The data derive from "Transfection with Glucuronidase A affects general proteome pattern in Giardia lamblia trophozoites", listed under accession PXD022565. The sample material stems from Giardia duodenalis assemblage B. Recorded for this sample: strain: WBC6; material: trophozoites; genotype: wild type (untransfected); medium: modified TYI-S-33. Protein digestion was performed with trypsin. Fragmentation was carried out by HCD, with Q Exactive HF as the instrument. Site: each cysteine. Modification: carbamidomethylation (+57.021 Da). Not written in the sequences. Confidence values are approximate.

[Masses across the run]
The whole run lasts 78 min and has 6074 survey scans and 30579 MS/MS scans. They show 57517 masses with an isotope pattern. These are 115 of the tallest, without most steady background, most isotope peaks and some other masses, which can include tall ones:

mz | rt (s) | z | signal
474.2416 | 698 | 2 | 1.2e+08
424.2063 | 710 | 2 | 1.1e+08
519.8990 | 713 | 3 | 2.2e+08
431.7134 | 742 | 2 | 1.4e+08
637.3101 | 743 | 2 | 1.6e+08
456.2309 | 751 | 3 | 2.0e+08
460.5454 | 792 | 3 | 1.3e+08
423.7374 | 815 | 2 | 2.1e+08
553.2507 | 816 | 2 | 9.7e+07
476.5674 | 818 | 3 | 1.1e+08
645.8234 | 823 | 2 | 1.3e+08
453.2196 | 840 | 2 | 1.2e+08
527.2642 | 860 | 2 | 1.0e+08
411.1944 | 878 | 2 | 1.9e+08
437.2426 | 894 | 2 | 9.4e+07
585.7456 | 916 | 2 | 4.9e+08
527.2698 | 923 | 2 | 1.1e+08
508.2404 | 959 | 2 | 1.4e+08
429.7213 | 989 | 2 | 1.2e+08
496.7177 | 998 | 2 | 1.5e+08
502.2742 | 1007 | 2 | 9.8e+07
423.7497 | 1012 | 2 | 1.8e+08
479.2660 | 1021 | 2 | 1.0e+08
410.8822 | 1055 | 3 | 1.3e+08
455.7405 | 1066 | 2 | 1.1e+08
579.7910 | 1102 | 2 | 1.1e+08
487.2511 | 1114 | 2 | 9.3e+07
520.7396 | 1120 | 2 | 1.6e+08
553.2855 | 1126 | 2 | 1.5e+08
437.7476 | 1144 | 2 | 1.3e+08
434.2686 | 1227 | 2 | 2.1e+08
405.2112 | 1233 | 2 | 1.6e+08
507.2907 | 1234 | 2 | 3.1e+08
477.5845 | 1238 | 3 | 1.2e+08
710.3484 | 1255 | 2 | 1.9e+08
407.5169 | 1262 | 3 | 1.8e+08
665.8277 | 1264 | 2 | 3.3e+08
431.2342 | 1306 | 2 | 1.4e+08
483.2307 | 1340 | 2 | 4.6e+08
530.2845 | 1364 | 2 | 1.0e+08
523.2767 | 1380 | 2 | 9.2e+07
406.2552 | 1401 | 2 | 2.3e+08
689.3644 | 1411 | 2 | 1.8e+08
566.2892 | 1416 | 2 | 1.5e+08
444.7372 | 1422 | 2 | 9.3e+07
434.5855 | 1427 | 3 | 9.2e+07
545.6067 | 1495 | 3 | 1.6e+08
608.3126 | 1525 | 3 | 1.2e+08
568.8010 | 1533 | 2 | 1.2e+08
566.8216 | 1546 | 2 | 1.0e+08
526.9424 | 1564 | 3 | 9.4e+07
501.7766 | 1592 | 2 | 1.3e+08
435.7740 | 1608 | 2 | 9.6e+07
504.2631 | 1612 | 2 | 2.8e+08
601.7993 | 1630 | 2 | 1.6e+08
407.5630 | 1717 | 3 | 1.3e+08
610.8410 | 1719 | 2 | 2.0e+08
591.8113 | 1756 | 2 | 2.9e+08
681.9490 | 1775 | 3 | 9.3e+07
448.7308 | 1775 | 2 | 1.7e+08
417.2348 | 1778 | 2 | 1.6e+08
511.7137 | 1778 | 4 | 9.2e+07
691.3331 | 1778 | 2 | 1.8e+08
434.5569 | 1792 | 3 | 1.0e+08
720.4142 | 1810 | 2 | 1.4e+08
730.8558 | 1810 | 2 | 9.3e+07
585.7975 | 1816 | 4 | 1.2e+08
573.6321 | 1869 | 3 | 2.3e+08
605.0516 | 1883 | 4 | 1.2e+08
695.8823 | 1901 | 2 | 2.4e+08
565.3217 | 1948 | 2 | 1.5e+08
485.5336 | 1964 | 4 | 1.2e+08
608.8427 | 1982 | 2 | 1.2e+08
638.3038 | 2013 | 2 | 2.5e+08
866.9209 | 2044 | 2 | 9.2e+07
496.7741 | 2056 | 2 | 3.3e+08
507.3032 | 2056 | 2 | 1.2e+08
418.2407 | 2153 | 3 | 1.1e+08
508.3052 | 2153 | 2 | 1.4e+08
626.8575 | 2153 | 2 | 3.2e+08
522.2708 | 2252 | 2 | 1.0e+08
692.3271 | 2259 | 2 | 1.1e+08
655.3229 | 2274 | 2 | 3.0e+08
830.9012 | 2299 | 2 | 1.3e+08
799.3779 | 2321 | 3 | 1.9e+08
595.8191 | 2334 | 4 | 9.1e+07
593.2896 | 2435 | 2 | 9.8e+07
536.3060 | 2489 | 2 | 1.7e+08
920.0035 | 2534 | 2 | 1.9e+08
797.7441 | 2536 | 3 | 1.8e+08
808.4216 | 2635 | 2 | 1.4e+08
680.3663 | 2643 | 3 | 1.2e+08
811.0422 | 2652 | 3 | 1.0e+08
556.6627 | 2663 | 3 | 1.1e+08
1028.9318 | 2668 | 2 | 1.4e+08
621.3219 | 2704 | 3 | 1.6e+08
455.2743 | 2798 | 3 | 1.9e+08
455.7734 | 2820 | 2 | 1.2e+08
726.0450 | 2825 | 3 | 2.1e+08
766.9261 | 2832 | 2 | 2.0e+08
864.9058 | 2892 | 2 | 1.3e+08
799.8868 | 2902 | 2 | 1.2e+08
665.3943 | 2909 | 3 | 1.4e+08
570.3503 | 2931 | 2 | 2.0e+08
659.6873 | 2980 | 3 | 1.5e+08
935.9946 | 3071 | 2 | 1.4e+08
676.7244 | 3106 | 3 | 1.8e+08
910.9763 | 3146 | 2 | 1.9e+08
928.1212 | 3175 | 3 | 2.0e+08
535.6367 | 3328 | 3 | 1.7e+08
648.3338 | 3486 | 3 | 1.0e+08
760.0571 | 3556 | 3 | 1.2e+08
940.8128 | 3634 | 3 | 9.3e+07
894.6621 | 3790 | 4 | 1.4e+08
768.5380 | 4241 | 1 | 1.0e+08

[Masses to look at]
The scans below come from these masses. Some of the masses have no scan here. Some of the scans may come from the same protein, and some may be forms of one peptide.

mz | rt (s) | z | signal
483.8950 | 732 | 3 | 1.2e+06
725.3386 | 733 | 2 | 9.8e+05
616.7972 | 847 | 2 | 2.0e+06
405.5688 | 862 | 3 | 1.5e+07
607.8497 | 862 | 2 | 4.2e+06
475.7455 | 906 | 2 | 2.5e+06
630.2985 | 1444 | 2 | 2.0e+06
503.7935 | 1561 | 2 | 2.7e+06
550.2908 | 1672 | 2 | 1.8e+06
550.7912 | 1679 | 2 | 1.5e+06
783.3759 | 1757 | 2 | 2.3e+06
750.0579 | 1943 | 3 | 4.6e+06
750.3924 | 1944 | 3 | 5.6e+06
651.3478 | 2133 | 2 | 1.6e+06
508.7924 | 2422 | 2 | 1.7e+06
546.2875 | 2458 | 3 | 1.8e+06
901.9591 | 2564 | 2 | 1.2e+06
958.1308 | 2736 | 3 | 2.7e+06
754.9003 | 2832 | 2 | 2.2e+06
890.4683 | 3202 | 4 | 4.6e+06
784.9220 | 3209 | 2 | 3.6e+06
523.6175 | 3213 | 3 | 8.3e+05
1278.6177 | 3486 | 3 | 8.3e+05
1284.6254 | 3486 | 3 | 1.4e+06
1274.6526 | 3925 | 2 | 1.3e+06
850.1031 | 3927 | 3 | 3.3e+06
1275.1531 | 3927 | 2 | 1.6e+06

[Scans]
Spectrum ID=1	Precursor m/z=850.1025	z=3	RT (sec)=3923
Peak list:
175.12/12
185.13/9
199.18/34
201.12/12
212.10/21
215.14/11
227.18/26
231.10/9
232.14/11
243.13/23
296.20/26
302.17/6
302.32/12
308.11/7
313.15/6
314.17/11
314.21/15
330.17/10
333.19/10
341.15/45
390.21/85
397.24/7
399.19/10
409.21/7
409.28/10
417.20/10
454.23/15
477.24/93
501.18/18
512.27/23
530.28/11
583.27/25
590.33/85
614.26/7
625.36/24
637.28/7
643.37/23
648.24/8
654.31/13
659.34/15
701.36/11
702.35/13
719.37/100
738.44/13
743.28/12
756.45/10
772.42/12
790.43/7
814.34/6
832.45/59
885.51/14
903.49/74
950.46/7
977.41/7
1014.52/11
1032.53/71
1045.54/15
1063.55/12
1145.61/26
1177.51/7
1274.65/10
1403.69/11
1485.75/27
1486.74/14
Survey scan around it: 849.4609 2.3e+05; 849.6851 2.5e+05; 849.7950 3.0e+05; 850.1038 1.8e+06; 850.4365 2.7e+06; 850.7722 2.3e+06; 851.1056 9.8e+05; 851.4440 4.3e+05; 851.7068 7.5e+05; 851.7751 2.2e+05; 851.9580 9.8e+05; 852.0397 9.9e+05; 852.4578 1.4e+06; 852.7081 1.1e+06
Best match: ILSITDIFCPNELEALEISGTGR - very strong
Ions assigned:
175.12 y1 +R
232.14 y2 +G
333.19 y3 +T
390.21 y4 +G
477.24 y5 +S
590.33 y6 +I
719.37 y7 +E
832.45 y8 +L
903.49 y9 +A
1032.53 y10 +E
1145.61 y11 +L
1485.75 y14 +PNE
227.18 b2 +IL
314.21 b3 +S
643.37 b6 +ITD
756.45 b7 +I
1063.55 b9 +FC
1274.65 b11 +PN
1403.69 b12 +E
701.36 y7-H2O
702.35 y7-NH3
1014.52 y10-H2O
296.20 b3-H2O
409.28 b4-H2O
625.36 b6-H2O
738.44 b7-H2O
885.51 b8-H2O
1045.54 b9-H2O
199.18 a2
185.13 internal AL
201.12 internal LS
212.10 internal PN
215.14 internal IT
243.13 internal EL
302.17 internal SIT
308.11 internal FC
314.17 internal LEA
330.17 internal ITD
341.15 internal PNE
417.20 internal SITD
454.23 internal PNEL
501.18 internal CPNE
583.27 internal PNELE
654.31 internal PNELEA

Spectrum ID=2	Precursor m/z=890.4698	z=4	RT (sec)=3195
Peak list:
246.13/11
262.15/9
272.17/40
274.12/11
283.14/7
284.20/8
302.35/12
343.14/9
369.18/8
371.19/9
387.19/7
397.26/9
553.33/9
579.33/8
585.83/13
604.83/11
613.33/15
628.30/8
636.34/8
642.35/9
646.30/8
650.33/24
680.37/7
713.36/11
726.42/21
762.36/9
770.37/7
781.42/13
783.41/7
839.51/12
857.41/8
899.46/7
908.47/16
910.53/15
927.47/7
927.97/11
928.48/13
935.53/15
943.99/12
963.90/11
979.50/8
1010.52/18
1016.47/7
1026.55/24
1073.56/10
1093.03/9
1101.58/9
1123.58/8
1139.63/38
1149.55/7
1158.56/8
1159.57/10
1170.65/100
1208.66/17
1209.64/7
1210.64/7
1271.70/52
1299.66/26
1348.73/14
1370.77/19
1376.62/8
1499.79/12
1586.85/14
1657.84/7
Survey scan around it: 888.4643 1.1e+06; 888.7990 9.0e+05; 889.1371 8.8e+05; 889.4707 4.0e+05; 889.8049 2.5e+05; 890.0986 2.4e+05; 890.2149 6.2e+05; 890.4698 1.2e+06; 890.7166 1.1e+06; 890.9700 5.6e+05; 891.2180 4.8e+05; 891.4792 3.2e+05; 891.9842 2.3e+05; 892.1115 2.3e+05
Best match: VAISESPKDVICISTAAGTASEVTPYAILTDHIK selected as M+1 - very strong
Ions assigned:
397.26 y3 +HIK
613.33 y5 +TD
726.42 y6 +L
839.51 y7 +I
910.53 y8 +A
1170.65 y10 +PY
585.83 y10++
1271.70 y11 +T
636.34 y11++
1370.77 y12 +V
1586.85 y14 +SE
908.47 y17++ +GTA
943.99 y18++ +A
979.50 y19++ +A
1073.56 y21++ +ST
284.20 b3 +VAI
927.47 b9
1026.55 b10 +V
1139.63 b11 +I
1299.66 b12 +C
650.33 b12++
1499.79 b14 +IS
899.46 y17-H2O++
246.13 internal IC-CO
274.12 internal IC
387.19 internal ASEV
553.33 internal PKDVI
713.36 internal PKDVIC
928.48 b9 M+1

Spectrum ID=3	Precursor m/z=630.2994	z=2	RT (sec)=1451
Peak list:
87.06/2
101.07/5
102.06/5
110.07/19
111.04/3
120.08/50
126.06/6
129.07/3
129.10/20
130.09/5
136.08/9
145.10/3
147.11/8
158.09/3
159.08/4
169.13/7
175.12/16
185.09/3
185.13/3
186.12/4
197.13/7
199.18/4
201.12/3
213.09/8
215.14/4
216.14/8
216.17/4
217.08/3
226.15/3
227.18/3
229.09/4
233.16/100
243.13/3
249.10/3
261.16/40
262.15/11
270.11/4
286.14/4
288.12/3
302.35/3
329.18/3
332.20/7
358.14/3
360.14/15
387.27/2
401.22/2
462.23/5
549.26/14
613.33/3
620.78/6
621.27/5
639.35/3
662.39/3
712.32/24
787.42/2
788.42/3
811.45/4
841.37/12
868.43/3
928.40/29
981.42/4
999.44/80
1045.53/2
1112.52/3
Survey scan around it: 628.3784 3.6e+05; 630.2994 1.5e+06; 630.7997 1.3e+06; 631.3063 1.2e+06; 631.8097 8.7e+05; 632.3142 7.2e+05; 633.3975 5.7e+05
Best match: no confident match

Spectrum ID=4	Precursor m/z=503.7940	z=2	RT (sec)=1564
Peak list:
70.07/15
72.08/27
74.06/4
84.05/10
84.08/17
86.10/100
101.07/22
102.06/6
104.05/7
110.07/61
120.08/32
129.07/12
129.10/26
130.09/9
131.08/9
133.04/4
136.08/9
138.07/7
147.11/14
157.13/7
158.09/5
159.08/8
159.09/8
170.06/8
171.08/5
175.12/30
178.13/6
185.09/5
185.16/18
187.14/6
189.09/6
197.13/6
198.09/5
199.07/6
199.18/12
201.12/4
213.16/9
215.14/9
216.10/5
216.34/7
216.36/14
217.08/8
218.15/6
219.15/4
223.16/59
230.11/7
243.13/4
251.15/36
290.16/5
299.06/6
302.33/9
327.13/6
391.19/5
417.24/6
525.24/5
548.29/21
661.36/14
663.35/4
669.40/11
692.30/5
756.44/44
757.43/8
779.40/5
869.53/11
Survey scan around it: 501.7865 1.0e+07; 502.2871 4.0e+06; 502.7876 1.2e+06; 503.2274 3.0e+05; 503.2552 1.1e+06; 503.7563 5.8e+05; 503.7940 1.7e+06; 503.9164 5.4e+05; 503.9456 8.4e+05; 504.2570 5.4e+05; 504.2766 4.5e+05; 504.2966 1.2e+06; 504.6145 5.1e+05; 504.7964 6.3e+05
Best match: no reliable match

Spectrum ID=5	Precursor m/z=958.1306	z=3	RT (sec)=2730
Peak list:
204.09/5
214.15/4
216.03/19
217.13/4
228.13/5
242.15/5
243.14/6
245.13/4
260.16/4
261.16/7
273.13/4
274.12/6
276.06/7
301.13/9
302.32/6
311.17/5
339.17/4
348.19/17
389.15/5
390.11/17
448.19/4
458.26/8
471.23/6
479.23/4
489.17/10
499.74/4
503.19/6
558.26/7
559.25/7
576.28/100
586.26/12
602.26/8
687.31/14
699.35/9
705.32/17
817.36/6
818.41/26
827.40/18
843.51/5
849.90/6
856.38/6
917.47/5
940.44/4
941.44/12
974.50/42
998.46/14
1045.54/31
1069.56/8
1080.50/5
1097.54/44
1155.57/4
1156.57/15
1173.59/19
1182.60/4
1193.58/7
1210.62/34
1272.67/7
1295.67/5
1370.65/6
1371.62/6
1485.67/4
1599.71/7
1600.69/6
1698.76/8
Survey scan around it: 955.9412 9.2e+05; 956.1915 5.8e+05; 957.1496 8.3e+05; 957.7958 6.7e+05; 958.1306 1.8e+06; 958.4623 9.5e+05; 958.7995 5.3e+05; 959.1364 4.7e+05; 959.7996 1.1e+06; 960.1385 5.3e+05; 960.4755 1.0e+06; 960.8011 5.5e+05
Best match: HYGLDLQNGVICDNVQAGVLEPMSNK selected as M+1 - very strong
Ions assigned:
261.16 y2 +NK
348.19 y3 +S
479.23 y4 +M
576.28 y5 +P
705.32 y6 +E
818.41 y7 +L
917.47 y8 +V
974.50 y9 +G
1045.54 y10 +A
1173.59 y11 +Q
1272.67 y12 +V
301.13 b2 +HY
471.23 b4 +GL
586.26 b5 +D
699.35 b6 +L
827.40 b7 +Q
941.44 b8 +N
998.46 b9 +G
499.74 b9++
1097.54 b10 +V
1210.62 b11 +I
1370.65 b12 +C
1485.67 b13 +D
1599.71 b14 +N
1698.76 b15 +V
849.90 b15++
558.26 y5-H2O
559.25 y5-NH3
687.31 y6-H2O
1155.57 y11-H2O
1156.57 y11-NH3
1080.50 b10-NH3
1193.58 b11-NH3
940.44 b17-H2O++
273.13 a2
214.15 internal LQ-CO
228.13 internal VQ
242.15 internal LQ
243.14 internal LE
274.12 internal IC
276.06 internal CD
389.15 internal ICD
390.11 internal CDN
489.17 internal CDNV
503.19 internal ICDN

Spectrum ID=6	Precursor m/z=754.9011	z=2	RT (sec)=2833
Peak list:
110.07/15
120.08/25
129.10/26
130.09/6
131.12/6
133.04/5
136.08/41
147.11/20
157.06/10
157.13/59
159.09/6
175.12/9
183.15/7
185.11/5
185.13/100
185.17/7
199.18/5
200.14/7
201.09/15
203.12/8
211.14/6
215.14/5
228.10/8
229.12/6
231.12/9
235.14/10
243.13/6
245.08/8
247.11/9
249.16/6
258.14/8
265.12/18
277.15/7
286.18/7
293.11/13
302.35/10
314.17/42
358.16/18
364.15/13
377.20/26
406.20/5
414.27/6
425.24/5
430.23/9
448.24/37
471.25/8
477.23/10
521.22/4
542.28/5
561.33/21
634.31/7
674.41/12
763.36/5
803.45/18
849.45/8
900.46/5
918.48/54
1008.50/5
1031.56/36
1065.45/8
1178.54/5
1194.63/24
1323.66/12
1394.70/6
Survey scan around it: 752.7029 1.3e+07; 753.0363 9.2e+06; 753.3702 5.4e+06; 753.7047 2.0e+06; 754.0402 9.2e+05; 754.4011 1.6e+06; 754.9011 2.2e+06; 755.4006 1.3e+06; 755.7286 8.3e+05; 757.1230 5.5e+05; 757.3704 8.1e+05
Best match: LAEYLDELIATEK selected as M+1 - very strong
Ions assigned:
147.11 y1 +K
377.20 y3 +TE
448.24 y4 +A
561.33 y5 +I
674.41 y6 +L
803.45 y7 +E
918.48 y8 +D
1031.56 y9 +L
1194.63 y10 +Y
1323.66 y11 +E
1394.70 y12 +A
185.13 b2 +LA
314.17 b3 +E
477.23 b4 +Y
129.10 y1-H2O
130.09 y1-NH3
258.14 y2-H2O
430.23 y4-H2O
900.46 y8-H2O
157.13 a2
286.18 a3
201.09 internal AE
215.14 internal EL-CO
229.12 internal LD
243.13 internal EL
245.08 internal DE
249.16 internal YL-CO
265.12 internal EY-CO
277.15 internal YL
293.11 internal EY
358.16 internal LDE
364.15 internal AEY
406.20 internal EYL
471.25 internal LDEL
521.22 internal EYLD
136.08 immonium Y

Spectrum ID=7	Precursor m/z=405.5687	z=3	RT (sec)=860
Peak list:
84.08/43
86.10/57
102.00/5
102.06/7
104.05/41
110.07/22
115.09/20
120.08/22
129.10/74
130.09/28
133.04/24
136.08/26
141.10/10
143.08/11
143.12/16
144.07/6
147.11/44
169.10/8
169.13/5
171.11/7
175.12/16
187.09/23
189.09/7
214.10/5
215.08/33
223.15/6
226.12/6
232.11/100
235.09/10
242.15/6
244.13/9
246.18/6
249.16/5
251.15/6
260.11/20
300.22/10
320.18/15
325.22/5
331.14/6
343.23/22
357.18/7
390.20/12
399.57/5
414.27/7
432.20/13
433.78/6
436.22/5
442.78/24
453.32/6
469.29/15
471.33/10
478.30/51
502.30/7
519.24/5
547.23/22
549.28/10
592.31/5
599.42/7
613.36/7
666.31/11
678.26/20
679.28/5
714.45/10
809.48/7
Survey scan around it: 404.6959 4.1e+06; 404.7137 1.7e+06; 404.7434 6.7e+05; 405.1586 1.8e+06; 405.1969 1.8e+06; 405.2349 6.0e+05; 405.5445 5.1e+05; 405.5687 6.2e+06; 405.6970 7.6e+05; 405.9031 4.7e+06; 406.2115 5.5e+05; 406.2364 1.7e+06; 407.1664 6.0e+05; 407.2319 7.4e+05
Best match: CVAGLDKKPVK - very strong
Ions assigned:
147.11 y1 +K
246.18 y2 +V
343.23 y3 +P
471.33 y4 +K
599.42 y5 +K
300.22 y5++
714.45 y6 +D
414.27 y7++ +L
442.78 y8++ +G
478.30 y9++ +A
260.11 b2 +CV
331.14 b3 +A
129.10 y1-H2O
130.09 y1-NH3
325.22 y3-H2O
453.32 y4-H2O
433.78 y8-H2O++
469.29 y9-H2O++
133.04 a1
232.11 a2
399.57 precursor-H2O+++
143.12 internal VA-CO
171.11 internal VA
242.15 internal AGL
244.13 internal DK
357.18 internal AGLD
84.08 immonium K-NH3
86.10 immonium L/I

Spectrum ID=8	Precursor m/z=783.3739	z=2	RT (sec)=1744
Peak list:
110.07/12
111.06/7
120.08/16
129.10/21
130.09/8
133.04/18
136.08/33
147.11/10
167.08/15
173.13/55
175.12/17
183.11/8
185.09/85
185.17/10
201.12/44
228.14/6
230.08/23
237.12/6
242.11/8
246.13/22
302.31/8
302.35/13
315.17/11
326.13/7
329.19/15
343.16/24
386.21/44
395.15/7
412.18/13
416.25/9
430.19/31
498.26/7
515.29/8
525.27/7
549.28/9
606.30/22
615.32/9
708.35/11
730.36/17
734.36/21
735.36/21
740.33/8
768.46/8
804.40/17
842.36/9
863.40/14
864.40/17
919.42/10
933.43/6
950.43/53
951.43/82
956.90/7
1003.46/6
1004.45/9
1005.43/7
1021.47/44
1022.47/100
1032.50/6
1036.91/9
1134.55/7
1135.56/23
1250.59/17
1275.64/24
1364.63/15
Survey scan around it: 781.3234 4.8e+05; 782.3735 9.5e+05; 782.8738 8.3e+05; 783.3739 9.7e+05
Best match: SLNDLASEQGYGPGR selected as M+2 - very strong
Ions assigned:
175.12 y1 +R
329.19 y3 +PG
386.21 y4 +G
549.28 y5 +Y
606.30 y6 +G
734.36 y7 +Q
863.40 y8 +E
950.43 y9 +S
1021.47 y10 +A
1134.55 y11 +L
201.12 b2 +SL
315.17 b3 +N
430.19 b4 +D
1003.46 y10-H2O
1004.45 y10-NH3
183.11 b2-H2O
412.18 b4-H2O
173.13 a2
343.16 internal LND
136.08 immonium Y
864.40 y8 M+1
951.43 y9 M+1
1022.47 y10 M+1
1135.56 y11 M+1

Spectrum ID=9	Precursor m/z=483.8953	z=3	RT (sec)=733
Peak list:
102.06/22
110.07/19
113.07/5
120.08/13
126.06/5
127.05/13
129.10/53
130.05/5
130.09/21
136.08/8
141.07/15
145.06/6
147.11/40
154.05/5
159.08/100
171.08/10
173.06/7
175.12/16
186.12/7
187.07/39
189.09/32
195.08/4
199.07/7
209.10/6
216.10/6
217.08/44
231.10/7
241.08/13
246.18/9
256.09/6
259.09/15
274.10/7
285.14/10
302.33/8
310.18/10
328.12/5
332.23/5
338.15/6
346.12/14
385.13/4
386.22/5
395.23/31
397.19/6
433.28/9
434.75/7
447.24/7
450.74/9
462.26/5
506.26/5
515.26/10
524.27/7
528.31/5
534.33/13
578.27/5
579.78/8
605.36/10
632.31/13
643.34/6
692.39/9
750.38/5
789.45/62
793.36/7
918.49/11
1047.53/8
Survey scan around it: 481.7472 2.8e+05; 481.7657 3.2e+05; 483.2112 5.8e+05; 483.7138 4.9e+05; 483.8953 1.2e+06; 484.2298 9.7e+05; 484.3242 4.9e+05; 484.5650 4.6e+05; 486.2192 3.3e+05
Best match: DASEEEPSATTGKK - very strong
Ions assigned:
147.11 y1 +K
332.23 y3 +GK
433.28 y4 +T
534.33 y5 +T
605.36 y6 +A
692.39 y7 +S
789.45 y8 +P
395.23 y8++
918.49 y9 +E
1047.53 y10 +E
524.27 y10++
632.31 y12++ +SE
187.07 b2 +DA
274.10 b3 +S
129.10 y1-H2O
130.09 y1-NH3
386.22 y8-H2O++
450.74 y9-H2O++
515.26 y10-H2O++
579.78 y11-H2O++
256.09 b3-H2O
385.13 b4-H2O
159.08 a2
186.12 internal GK
189.09 internal SE-CO
199.07 internal SE-H2O
217.08 internal SE
231.10 internal EE-CO
241.08 internal EE-H2O
259.09 internal EE
328.12 internal SEE-H2O
346.12 internal SEE
102.06 immonium E

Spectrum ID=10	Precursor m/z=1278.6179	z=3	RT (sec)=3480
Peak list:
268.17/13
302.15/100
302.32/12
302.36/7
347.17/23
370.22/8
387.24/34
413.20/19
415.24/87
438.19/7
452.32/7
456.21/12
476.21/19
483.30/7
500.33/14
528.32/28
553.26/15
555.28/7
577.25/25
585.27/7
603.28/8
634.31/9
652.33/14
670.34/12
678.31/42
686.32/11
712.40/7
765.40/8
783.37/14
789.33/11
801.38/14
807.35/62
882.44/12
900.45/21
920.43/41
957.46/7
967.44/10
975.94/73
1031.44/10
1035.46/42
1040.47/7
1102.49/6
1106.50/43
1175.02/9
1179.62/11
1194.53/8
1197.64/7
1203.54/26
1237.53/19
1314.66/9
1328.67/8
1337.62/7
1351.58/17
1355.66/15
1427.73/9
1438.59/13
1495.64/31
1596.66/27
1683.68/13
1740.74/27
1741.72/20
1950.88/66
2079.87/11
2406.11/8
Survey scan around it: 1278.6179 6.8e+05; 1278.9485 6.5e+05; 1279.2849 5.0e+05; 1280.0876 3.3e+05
Best match: GMLIIPTVDGTVMVGPTAEPLGSTGSNMADIETTEDGR selected as M+1 - very strong
Ions assigned:
347.17 y3 +DGR
476.21 y4 +E
577.25 y5 +T
678.31 y6 +T
807.35 y7 +E
920.43 y8 +I
1035.46 y9 +D
1106.50 y10 +A
1237.53 y11 +M
1351.58 y12 +N
1438.59 y13 +S
1495.64 y14 +G
1596.66 y15 +T
1740.74 y17 +GS
1950.88 y19 +PL
975.94 y19++
1040.47 y20++ +E
1175.02 y23++ +PTA
1203.54 y24++ +G
302.15 b3 +GML
415.24 b4 +I
528.32 b5 +I
1197.64 b12
789.33 y7-H2O
967.44 y19-NH3++
1031.44 y20-H2O++
1194.53 y24-H2O++
387.24 a4
500.33 a5
268.17 internal PLG
413.20 internal PTVD

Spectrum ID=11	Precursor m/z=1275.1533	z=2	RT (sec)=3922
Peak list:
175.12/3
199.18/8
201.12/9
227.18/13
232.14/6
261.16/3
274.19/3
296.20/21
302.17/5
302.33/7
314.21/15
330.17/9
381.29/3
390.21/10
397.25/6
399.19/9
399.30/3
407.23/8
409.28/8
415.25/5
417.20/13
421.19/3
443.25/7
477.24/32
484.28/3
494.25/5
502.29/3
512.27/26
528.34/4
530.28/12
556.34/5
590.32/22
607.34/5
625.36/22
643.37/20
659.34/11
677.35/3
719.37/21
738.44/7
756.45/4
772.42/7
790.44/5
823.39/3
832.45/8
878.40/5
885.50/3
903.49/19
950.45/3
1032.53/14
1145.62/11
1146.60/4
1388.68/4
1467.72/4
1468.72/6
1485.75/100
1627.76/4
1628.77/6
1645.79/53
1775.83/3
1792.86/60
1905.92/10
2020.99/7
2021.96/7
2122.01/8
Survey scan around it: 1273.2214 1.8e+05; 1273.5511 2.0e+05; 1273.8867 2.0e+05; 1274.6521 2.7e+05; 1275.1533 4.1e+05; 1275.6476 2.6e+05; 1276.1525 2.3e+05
Best match: ILSITDIFCPNELEALEISGTGR selected as M+1 - very strong
Ions assigned:
175.12 y1 +R
232.14 y2 +G
390.21 y4 +GT
477.24 y5 +S
590.32 y6 +I
719.37 y7 +E
832.45 y8 +L
903.49 y9 +A
1032.53 y10 +E
1145.62 y11 +L
1388.68 y13 +NE
1485.75 y14 +P
823.39 y15++ +C
1792.86 y16 +F
1905.92 y17 +I
2020.99 y18 +D
2122.01 y19 +T
227.18 b2 +IL
314.21 b3 +S
528.34 b5 +IT
643.37 b6 +D
756.45 b7 +I
1468.72 y14-NH3
1627.76 y15-H2O
1775.83 y16-NH3
296.20 b3-H2O
409.28 b4-H2O
625.36 b6-H2O
738.44 b7-H2O
885.50 b8-H2O
1628.77 b14-NH3
199.18 a2
201.12 internal LS
261.16 internal IF
302.17 internal SIT
330.17 internal ITD
415.25 internal LSIT
417.20 internal SITD
421.19 internal IFC
443.25 internal ITDI

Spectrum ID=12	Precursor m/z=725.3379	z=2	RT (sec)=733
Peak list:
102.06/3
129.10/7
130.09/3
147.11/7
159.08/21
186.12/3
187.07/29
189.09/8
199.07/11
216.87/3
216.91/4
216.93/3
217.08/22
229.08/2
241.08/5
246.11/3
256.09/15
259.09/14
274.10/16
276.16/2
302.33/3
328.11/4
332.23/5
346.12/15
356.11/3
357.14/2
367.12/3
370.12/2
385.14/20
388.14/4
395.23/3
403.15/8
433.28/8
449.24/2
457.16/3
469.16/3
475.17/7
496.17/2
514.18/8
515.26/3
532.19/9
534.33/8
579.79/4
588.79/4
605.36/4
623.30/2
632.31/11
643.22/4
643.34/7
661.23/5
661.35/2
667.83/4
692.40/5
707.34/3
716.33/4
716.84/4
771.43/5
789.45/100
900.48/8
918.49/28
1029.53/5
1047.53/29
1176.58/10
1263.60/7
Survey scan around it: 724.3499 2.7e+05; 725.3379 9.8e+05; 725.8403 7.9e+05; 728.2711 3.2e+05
The same neutral mass as scan 9, at another charge and at about the same time. Recurring here: that scan's y5, y6, y7, y8, y8++, y9, y10 and y12++.
Best match: DASEEEPSATTGKK - very strong
Ions assigned:
147.11 y1 +K
332.23 y3 +GK
433.28 y4 +T
534.33 y5 +T
605.36 y6 +A
692.40 y7 +S
789.45 y8 +P
395.23 y8++
918.49 y9 +E
1047.53 y10 +E
1176.58 y11 +E
588.79 y11++
1263.60 y12 +S
632.31 y12++
667.83 y13++ +A
187.07 b2 +DA
274.10 b3 +S
403.15 b4 +E
532.19 b5 +E
661.23 b6 +E
129.10 y1-H2O
130.09 y1-NH3
771.43 y8-H2O
900.48 y9-H2O
1029.53 y10-H2O
515.26 y10-H2O++
579.79 y11-H2O++
623.30 y12-H2O++
256.09 b3-H2O
385.14 b4-H2O
514.18 b5-H2O
643.22 b6-H2O
159.08 a2
246.11 a3
716.33 precursor-H2O++
186.12 internal GK
189.09 internal SE-CO
199.07 internal SE-H2O
217.08 internal SE
241.08 internal EE-H2O
259.09 internal EE
328.11 internal SEE-H2O
346.12 internal SEE
370.12 internal EEE-H2O
388.14 internal EEE
475.17 internal SEEE
102.06 immonium E
716.84 precursor-H2O++ M+1

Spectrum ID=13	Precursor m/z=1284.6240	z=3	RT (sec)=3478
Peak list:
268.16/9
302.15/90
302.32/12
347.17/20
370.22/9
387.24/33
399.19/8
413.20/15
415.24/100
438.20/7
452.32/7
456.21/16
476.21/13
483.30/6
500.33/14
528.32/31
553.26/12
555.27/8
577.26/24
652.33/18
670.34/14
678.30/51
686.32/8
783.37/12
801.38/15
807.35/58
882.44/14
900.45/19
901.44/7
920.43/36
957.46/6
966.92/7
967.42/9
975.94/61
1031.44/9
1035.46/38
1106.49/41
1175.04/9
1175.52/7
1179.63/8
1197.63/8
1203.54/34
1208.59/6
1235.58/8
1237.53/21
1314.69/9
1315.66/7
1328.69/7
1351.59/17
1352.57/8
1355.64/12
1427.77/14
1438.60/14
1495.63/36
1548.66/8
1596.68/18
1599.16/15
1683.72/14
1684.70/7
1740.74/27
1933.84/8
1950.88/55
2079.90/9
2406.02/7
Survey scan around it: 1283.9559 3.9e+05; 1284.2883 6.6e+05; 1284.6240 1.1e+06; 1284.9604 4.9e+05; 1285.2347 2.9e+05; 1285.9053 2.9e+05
Best match: GMLIIPTVDGTVM[Oxidation]VGPTAEPLGSTGSNMADIETTEDGR selected as M+3 - strong
Ions assigned:
347.17 y3 +DGR
476.21 y4 +E
577.26 y5 +T
678.30 y6 +T
807.35 y7 +E
920.43 y8 +I
1035.46 y9 +D
1106.49 y10 +A
1237.53 y11 +M
1351.59 y12 +N
1495.63 y14 +GS
1596.68 y15 +T
1683.72 y16 +S
1740.74 y17 +G
1950.88 y19 +PL
975.94 y19++
2079.90 y20 +E
1175.04 y23++ +PTA
1203.54 y24++ +G
302.15 b3 +GML
415.24 b4 +I
528.32 b5 +I
1933.84 y19-NH3
966.92 y19-H2O++
967.42 y19-NH3++
1179.63 b12-H2O
387.24 a4
268.16 internal PLG
399.19 internal PTAE
413.20 internal PTVD

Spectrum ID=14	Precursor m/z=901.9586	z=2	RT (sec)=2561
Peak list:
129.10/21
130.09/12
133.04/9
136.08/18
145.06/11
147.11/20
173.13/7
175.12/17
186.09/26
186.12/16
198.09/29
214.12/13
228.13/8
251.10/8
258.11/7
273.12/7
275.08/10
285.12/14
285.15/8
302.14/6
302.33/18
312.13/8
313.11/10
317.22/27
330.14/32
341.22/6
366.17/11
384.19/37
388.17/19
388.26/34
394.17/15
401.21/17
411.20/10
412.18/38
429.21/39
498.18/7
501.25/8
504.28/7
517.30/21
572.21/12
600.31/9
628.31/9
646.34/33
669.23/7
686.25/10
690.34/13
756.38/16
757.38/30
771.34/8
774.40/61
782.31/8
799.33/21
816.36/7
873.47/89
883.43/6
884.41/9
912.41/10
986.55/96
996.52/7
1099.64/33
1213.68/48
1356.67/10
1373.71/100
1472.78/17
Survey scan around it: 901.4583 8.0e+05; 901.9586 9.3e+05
Best match: GSANVCNLLVQEEAGLK selected as M+1 - very strong
Ions assigned:
147.11 y1 +K
317.22 y3 +GL
388.26 y4 +A
517.30 y5 +E
646.34 y6 +E
774.40 y7 +Q
873.47 y8 +V
986.55 y9 +L
1099.64 y10 +L
1213.68 y11 +N
1373.71 y12 +C
1472.78 y13 +V
145.06 b2 +GS
330.14 b4 +AN
429.21 b5 +V
816.36 b8 +CNL
129.10 y1-H2O
130.09 y1-NH3
756.38 y7-H2O
757.38 y7-NH3
1356.67 y12-NH3
198.09 b3-H2O
312.13 b4-H2O
313.11 b4-NH3
411.20 b5-H2O
412.18 b5-NH3
572.21 b6-NH3
686.25 b7-NH3
799.33 b8-NH3
302.14 a4
401.21 a5
186.09 internal AN
186.12 internal NV-CO
214.12 internal NV
228.13 internal NL
258.11 internal QE
273.12 internal SAN
275.08 internal CN
285.15 internal ANV
341.22 internal NLL
388.17 internal CNL
501.25 internal CNLL
133.04 immonium C(cam)

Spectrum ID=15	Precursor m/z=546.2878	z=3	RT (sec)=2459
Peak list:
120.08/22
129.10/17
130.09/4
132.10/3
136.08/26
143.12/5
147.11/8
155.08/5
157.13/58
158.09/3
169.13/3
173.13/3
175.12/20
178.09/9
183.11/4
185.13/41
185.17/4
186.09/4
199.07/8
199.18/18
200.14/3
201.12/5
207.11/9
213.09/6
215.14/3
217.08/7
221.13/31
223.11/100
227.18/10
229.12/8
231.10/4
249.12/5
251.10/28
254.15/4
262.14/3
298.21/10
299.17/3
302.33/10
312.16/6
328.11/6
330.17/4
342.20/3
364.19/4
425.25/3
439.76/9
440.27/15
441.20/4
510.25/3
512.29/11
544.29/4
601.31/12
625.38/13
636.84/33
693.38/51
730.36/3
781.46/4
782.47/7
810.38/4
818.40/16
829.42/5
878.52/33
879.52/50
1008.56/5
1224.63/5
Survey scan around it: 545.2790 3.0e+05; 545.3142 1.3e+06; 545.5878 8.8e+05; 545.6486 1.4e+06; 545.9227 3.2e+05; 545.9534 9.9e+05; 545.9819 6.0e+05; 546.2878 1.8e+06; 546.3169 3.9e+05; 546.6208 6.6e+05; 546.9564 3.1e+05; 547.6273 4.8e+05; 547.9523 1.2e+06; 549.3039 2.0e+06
Best match: SYLANIRPWCISR selected as M+1 - very strong
Ions assigned:
175.12 y1 +R
818.40 y6
544.29 y8++ +IR
601.31 y9++ +N
636.84 y10++ +A
693.38 y11++ +L
251.10 b2 +SY
364.19 b3 +L
158.09 y1-NH3
223.11 a2
299.17 internal LAN
136.08 immonium Y

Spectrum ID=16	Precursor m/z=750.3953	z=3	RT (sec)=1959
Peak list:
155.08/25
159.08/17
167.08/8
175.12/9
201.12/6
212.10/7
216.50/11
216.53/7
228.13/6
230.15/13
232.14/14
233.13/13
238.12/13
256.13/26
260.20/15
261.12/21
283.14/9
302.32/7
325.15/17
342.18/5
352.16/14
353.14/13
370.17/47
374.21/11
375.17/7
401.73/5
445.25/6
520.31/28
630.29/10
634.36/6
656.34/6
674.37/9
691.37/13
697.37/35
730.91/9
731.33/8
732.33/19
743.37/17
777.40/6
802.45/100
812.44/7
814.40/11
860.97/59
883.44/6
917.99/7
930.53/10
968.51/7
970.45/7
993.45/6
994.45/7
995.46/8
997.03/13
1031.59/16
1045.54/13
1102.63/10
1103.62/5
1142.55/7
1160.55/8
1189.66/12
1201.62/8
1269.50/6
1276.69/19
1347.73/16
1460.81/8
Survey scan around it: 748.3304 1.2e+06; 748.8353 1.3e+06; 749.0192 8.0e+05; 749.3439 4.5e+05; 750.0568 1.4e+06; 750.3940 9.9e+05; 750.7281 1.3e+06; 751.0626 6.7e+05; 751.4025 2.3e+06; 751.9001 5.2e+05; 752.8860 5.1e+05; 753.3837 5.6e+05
Best match: ASPGTNPYLASSATKPANPYLK selected as M+1 - very strong
Ions assigned:
260.20 y2 +LK
520.31 y4 +PY
634.36 y5 +N
802.45 y7 +PA
401.73 y7++
930.53 y8 +K
1031.59 y9 +T
1102.63 y10 +A
1189.66 y11 +S
1276.69 y12 +S
1347.73 y13 +A
674.37 y13++
1460.81 y14 +L
730.91 y14++
812.44 y15++ +Y
860.97 y16++ +P
917.99 y17++ +N
968.51 y18++ +T
997.03 y19++ +G
1045.54 y20++ +P
697.37 y20+++
159.08 b2 +AS
256.13 b3 +P
238.12 b3-H2O
883.44 b9-H2O
228.13 a3
155.08 internal PG
212.10 internal NP
230.15 internal TK
233.13 internal PY-CO
261.12 internal PY
283.14 internal PAN
370.17 internal PGTN
374.21 internal PYL
375.17 internal NPY
445.25 internal PYLA
630.29 internal PGTNPY
656.34 internal PANPYL

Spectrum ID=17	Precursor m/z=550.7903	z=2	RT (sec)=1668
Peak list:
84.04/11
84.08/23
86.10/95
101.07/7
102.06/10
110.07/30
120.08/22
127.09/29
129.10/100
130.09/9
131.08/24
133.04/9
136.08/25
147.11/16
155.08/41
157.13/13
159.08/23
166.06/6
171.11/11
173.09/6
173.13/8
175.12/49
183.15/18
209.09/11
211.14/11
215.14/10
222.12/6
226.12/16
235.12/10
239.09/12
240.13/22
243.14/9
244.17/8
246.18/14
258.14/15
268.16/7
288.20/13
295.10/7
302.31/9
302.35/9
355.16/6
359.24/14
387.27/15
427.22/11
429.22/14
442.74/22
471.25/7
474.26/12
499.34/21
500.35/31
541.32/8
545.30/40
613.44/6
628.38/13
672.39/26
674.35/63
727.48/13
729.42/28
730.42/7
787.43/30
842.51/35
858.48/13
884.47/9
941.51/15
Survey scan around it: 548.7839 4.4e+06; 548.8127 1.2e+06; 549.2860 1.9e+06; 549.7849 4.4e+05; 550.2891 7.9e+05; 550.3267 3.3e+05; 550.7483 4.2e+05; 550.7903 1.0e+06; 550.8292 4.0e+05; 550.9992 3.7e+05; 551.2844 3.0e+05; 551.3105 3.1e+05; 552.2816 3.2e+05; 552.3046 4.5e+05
Best match: SAGPLEADALR selected as M+1 - very strong
Ions assigned:
175.12 y1 +R
288.20 y2 +L
359.24 y3 +A
474.26 y4 +D
545.30 y5 +A
674.35 y6 +E
787.43 y7 +L
884.47 y8 +P
442.74 y8++
941.51 y9 +G
471.25 y9++
159.08 b2 +SA
131.08 a2
226.12 internal AGP
268.16 internal GPL
84.04 immonium E-H2O
86.10 immonium L/I
102.06 immonium E

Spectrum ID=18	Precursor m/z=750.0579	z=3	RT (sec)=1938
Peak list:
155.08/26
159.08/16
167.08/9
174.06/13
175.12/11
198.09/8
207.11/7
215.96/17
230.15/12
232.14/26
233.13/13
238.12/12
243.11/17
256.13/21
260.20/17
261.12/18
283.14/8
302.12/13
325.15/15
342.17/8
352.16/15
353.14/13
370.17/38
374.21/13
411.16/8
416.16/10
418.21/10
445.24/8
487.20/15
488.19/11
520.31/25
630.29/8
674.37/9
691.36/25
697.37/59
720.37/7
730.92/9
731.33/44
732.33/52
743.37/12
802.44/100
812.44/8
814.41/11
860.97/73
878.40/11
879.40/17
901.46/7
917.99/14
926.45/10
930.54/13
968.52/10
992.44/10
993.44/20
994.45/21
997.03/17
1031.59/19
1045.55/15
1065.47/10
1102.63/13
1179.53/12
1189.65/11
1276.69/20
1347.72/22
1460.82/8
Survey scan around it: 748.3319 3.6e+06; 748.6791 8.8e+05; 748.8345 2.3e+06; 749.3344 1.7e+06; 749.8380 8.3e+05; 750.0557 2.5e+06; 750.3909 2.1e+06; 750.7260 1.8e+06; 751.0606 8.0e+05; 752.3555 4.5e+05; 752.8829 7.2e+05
Best match: ASPGTNPYLASSATKPANPYLK - very strong
Ions assigned:
260.20 y2 +LK
520.31 y4 +PY
802.44 y7 +PAN
930.54 y8 +K
1031.59 y9 +T
1102.63 y10 +A
1189.65 y11 +S
1276.69 y12 +S
1347.72 y13 +A
674.37 y13++
1460.82 y14 +L
812.44 y15++ +Y
860.97 y16++ +P
917.99 y17++ +N
968.52 y18++ +T
997.03 y19++ +G
1045.55 y20++ +P
697.37 y20+++
159.08 b2 +AS
256.13 b3 +P
238.12 b3-H2O
283.14 internal PAN
370.17 internal PGTN
374.21 internal PYL
445.24 internal PYLA
630.29 internal PGTNPY

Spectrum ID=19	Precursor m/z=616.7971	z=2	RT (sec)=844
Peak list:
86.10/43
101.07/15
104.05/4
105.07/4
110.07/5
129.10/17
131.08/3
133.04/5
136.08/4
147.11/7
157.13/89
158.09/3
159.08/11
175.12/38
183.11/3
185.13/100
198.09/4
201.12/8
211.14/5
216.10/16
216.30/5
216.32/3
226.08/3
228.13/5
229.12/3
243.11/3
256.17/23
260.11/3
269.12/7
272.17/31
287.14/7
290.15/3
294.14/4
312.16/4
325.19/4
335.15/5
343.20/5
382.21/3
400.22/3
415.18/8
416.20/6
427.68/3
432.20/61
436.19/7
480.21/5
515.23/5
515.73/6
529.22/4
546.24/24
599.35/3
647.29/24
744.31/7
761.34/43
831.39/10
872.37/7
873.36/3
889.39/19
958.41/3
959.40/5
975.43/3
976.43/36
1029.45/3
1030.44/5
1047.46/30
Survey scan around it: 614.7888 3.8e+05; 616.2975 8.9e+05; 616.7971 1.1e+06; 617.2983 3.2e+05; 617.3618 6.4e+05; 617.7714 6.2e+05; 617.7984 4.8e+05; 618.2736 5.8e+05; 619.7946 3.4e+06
Best match: ALASQNTNPCR selected as M+1 - very strong
Ions assigned:
175.12 y1 +R
335.15 y2 +C
432.20 y3 +P
546.24 y4 +N
647.29 y5 +T
761.34 y6 +N
889.39 y7 +Q
976.43 y8 +S
1047.46 y9 +A
185.13 b2 +AL
256.17 b3 +A
343.20 b4 +S
158.09 y1-NH3
415.18 y3-NH3
529.22 y4-NH3
744.31 y6-NH3
872.37 y7-NH3
436.19 y7-H2O++
958.41 y8-H2O
959.40 y8-NH3
480.21 y8-NH3++
1029.45 y9-H2O
1030.44 y9-NH3
515.23 y9-H2O++
325.19 b4-H2O
157.13 a2
131.08 internal AS-CO
159.08 internal AS
198.09 internal SQ-H2O
216.10 internal SQ
243.11 internal QN
269.12 internal ASQ-H2O
287.14 internal ASQ
400.22 internal LASQ
86.10 immonium L/I
101.07 immonium Q
133.04 immonium C(cam)
515.73 y9-H2O++ M+1

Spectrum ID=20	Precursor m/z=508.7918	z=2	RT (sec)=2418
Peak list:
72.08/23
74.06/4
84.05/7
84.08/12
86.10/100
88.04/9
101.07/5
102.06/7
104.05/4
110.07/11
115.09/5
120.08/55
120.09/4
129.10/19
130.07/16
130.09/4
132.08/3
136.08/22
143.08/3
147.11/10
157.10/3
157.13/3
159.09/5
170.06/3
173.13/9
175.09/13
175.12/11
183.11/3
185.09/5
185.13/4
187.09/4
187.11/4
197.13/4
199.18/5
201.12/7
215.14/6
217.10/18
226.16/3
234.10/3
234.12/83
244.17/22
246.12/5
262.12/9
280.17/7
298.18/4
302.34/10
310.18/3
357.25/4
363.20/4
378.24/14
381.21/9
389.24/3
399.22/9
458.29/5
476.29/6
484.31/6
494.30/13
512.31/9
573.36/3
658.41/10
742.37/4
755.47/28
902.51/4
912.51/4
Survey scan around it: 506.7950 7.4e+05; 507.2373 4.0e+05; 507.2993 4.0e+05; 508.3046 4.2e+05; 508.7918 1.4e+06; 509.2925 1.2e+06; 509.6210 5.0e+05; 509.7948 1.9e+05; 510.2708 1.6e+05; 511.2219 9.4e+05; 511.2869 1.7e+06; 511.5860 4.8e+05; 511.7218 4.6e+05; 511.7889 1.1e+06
Best match: NFPSITLPK - very strong
Ions assigned:
147.11 y1 +K
244.17 y2 +P
357.25 y3 +L
458.29 y4 +T
658.41 y6 +SI
755.47 y7 +P
378.24 y7++
262.12 b2 +NF
129.10 y1-H2O
130.09 y1-NH3
226.16 y2-H2O
234.12 a2
157.10 internal PS-CO
173.13 internal SI-CO
183.11 internal SI-H2O
185.09 internal PS
197.13 internal IT-H2O
201.12 internal SI
215.14 internal IT
280.17 internal PSI-H2O
298.18 internal PSI
399.22 internal PSIT
512.31 internal PSITL
74.06 immonium T
84.08 immonium K-NH3
86.10 immonium L/I
120.08 immonium F

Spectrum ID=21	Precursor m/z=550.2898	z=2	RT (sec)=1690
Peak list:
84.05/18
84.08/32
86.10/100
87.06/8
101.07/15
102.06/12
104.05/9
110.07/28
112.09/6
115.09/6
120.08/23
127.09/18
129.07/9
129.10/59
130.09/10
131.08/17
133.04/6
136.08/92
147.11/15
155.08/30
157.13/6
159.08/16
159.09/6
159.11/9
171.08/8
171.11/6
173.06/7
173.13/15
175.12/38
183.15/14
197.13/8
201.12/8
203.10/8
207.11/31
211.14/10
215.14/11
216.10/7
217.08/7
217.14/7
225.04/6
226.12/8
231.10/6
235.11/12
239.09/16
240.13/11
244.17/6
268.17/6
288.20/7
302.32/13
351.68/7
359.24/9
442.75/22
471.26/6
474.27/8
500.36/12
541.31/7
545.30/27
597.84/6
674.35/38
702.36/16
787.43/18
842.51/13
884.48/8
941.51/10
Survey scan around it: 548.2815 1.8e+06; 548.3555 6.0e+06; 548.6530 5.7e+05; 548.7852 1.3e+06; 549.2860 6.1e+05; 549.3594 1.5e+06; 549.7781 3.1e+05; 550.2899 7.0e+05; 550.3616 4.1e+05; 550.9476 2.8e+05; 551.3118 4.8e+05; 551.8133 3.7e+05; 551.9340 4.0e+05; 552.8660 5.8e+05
Best match: SAGPLEADALR - very strong
Ions assigned:
175.12 y1 +R
288.20 y2 +L
359.24 y3 +A
474.27 y4 +D
545.30 y5 +A
674.35 y6 +E
787.43 y7 +L
884.48 y8 +P
442.75 y8++
941.51 y9 +G
471.26 y9++
159.08 b2 +SA
216.10 b3 +G
131.08 a2
226.12 internal AGP
268.17 internal GPL
84.05 immonium E-H2O
86.10 immonium L/I
102.06 immonium E
112.09 immonium R-NH3

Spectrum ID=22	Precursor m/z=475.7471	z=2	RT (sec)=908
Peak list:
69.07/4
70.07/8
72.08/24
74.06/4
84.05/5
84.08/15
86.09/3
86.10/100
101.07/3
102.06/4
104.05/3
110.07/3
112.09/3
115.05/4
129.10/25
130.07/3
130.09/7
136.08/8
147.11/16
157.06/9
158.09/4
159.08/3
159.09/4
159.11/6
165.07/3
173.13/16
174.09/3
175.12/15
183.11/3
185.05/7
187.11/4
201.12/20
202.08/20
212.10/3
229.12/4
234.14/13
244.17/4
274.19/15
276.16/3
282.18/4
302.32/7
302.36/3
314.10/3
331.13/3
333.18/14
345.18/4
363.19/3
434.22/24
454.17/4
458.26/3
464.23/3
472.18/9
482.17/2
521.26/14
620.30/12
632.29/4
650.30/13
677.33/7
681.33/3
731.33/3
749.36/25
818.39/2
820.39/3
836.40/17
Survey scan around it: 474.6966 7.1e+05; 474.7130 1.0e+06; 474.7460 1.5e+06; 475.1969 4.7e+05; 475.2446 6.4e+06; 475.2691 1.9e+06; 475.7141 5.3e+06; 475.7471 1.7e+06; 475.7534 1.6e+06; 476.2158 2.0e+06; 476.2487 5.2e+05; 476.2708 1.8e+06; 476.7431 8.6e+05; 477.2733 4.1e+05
Best match: ISVEGTESK selected as M+1 - strong
Ions assigned:
147.11 y1 +K
234.14 y2 +S
363.19 y3 +E
464.23 y4 +T
521.26 y5 +G
650.30 y6 +E
836.40 y8 +SV
201.12 b2 +IS
129.10 y1-H2O
130.09 y1-NH3
345.18 y3-H2O
632.29 y6-H2O
818.39 y8-H2O
183.11 b2-H2O
282.18 b3-H2O
173.13 a2
159.08 internal GT
159.11 internal SV-CO
187.11 internal SV
229.12 internal VE
72.08 immonium V
74.06 immonium T
84.05 immonium E-H2O
84.08 immonium K-NH3
86.10 immonium L/I
102.06 immonium E

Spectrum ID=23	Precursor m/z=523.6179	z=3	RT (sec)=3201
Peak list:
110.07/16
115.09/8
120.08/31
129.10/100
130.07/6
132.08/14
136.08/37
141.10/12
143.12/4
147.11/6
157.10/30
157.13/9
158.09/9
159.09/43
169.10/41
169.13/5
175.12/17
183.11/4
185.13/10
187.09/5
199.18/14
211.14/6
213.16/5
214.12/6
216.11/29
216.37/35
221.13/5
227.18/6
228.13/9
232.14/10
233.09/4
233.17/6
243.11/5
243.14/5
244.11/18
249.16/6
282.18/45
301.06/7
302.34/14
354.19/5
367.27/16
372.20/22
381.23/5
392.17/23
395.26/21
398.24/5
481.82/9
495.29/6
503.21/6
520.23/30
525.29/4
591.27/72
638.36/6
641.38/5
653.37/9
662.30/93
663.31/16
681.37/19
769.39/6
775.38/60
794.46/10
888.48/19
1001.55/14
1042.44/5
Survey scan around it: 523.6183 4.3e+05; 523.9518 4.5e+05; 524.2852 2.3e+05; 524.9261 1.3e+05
Best match: GVGWPALILAAQCGR - very strong
Ions assigned:
175.12 y1 +R
232.14 y2 +G
392.17 y3 +C
520.23 y4 +Q
591.27 y5 +A
662.30 y6 +A
775.38 y7 +L
888.48 y8 +I
1001.55 y9 +L
157.10 b2 +GV
214.12 b3 +G
681.37 b7
794.46 b8 +I
158.09 y1-NH3
503.21 y4-NH3
129.10 a2
141.10 internal PA-CO
157.13 internal AL-CO
169.10 internal PA
185.13 internal AL
199.18 internal LI-CO
216.11 internal GW-CO
227.18 internal LI
244.11 internal GW
282.18 internal PAL
395.26 internal PALI
159.09 immonium W

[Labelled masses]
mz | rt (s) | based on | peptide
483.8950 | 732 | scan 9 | DASEEEPSATTGKK
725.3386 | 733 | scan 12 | DASEEEPSATTGKK
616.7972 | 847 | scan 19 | ALASQNTNPCR selected as M+1
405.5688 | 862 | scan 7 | CVAGLDKKPVK
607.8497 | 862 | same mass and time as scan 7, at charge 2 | CVAGLDKKPVK
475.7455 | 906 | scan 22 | ISVEGTESK selected as M+1
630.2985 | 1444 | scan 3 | no label
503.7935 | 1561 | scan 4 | no label
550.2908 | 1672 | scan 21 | SAGPLEADALR
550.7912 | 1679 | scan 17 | SAGPLEADALR selected as M+1
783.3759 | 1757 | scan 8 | SLNDLASEQGYGPGR selected as M+2
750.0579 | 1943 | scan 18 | ASPGTNPYLASSATKPANPYLK
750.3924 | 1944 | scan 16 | ASPGTNPYLASSATKPANPYLK selected as M+1
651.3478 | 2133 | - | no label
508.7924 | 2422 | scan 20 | NFPSITLPK
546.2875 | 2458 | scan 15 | SYLANIRPWCISR selected as M+1
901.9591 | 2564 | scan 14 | GSANVCNLLVQEEAGLK selected as M+1
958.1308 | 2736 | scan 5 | HYGLDLQNGVICDNVQAGVLEPMSNK selected as M+1
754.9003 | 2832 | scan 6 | LAEYLDELIATEK selected as M+1
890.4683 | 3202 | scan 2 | VAISESPKDVICISTAAGTASEVTPYAILTDHIK selected as M+1
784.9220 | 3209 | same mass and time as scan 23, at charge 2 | GVGWPALILAAQCGR
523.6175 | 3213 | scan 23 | GVGWPALILAAQCGR
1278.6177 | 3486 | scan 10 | GMLIIPTVDGTVMVGPTAEPLGSTGSNMADIETTEDGR selected as M+1
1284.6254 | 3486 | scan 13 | GMLIIPTVDGTVM[Oxidation]VGPTAEPLGSTGSNMADIETTEDGR selected as M+3
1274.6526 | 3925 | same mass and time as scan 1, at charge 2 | ILSITDIFCPNELEALEISGTGR
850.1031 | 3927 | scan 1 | ILSITDIFCPNELEALEISGTGR
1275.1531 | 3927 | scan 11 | ILSITDIFCPNELEALEISGTGR selected as M+1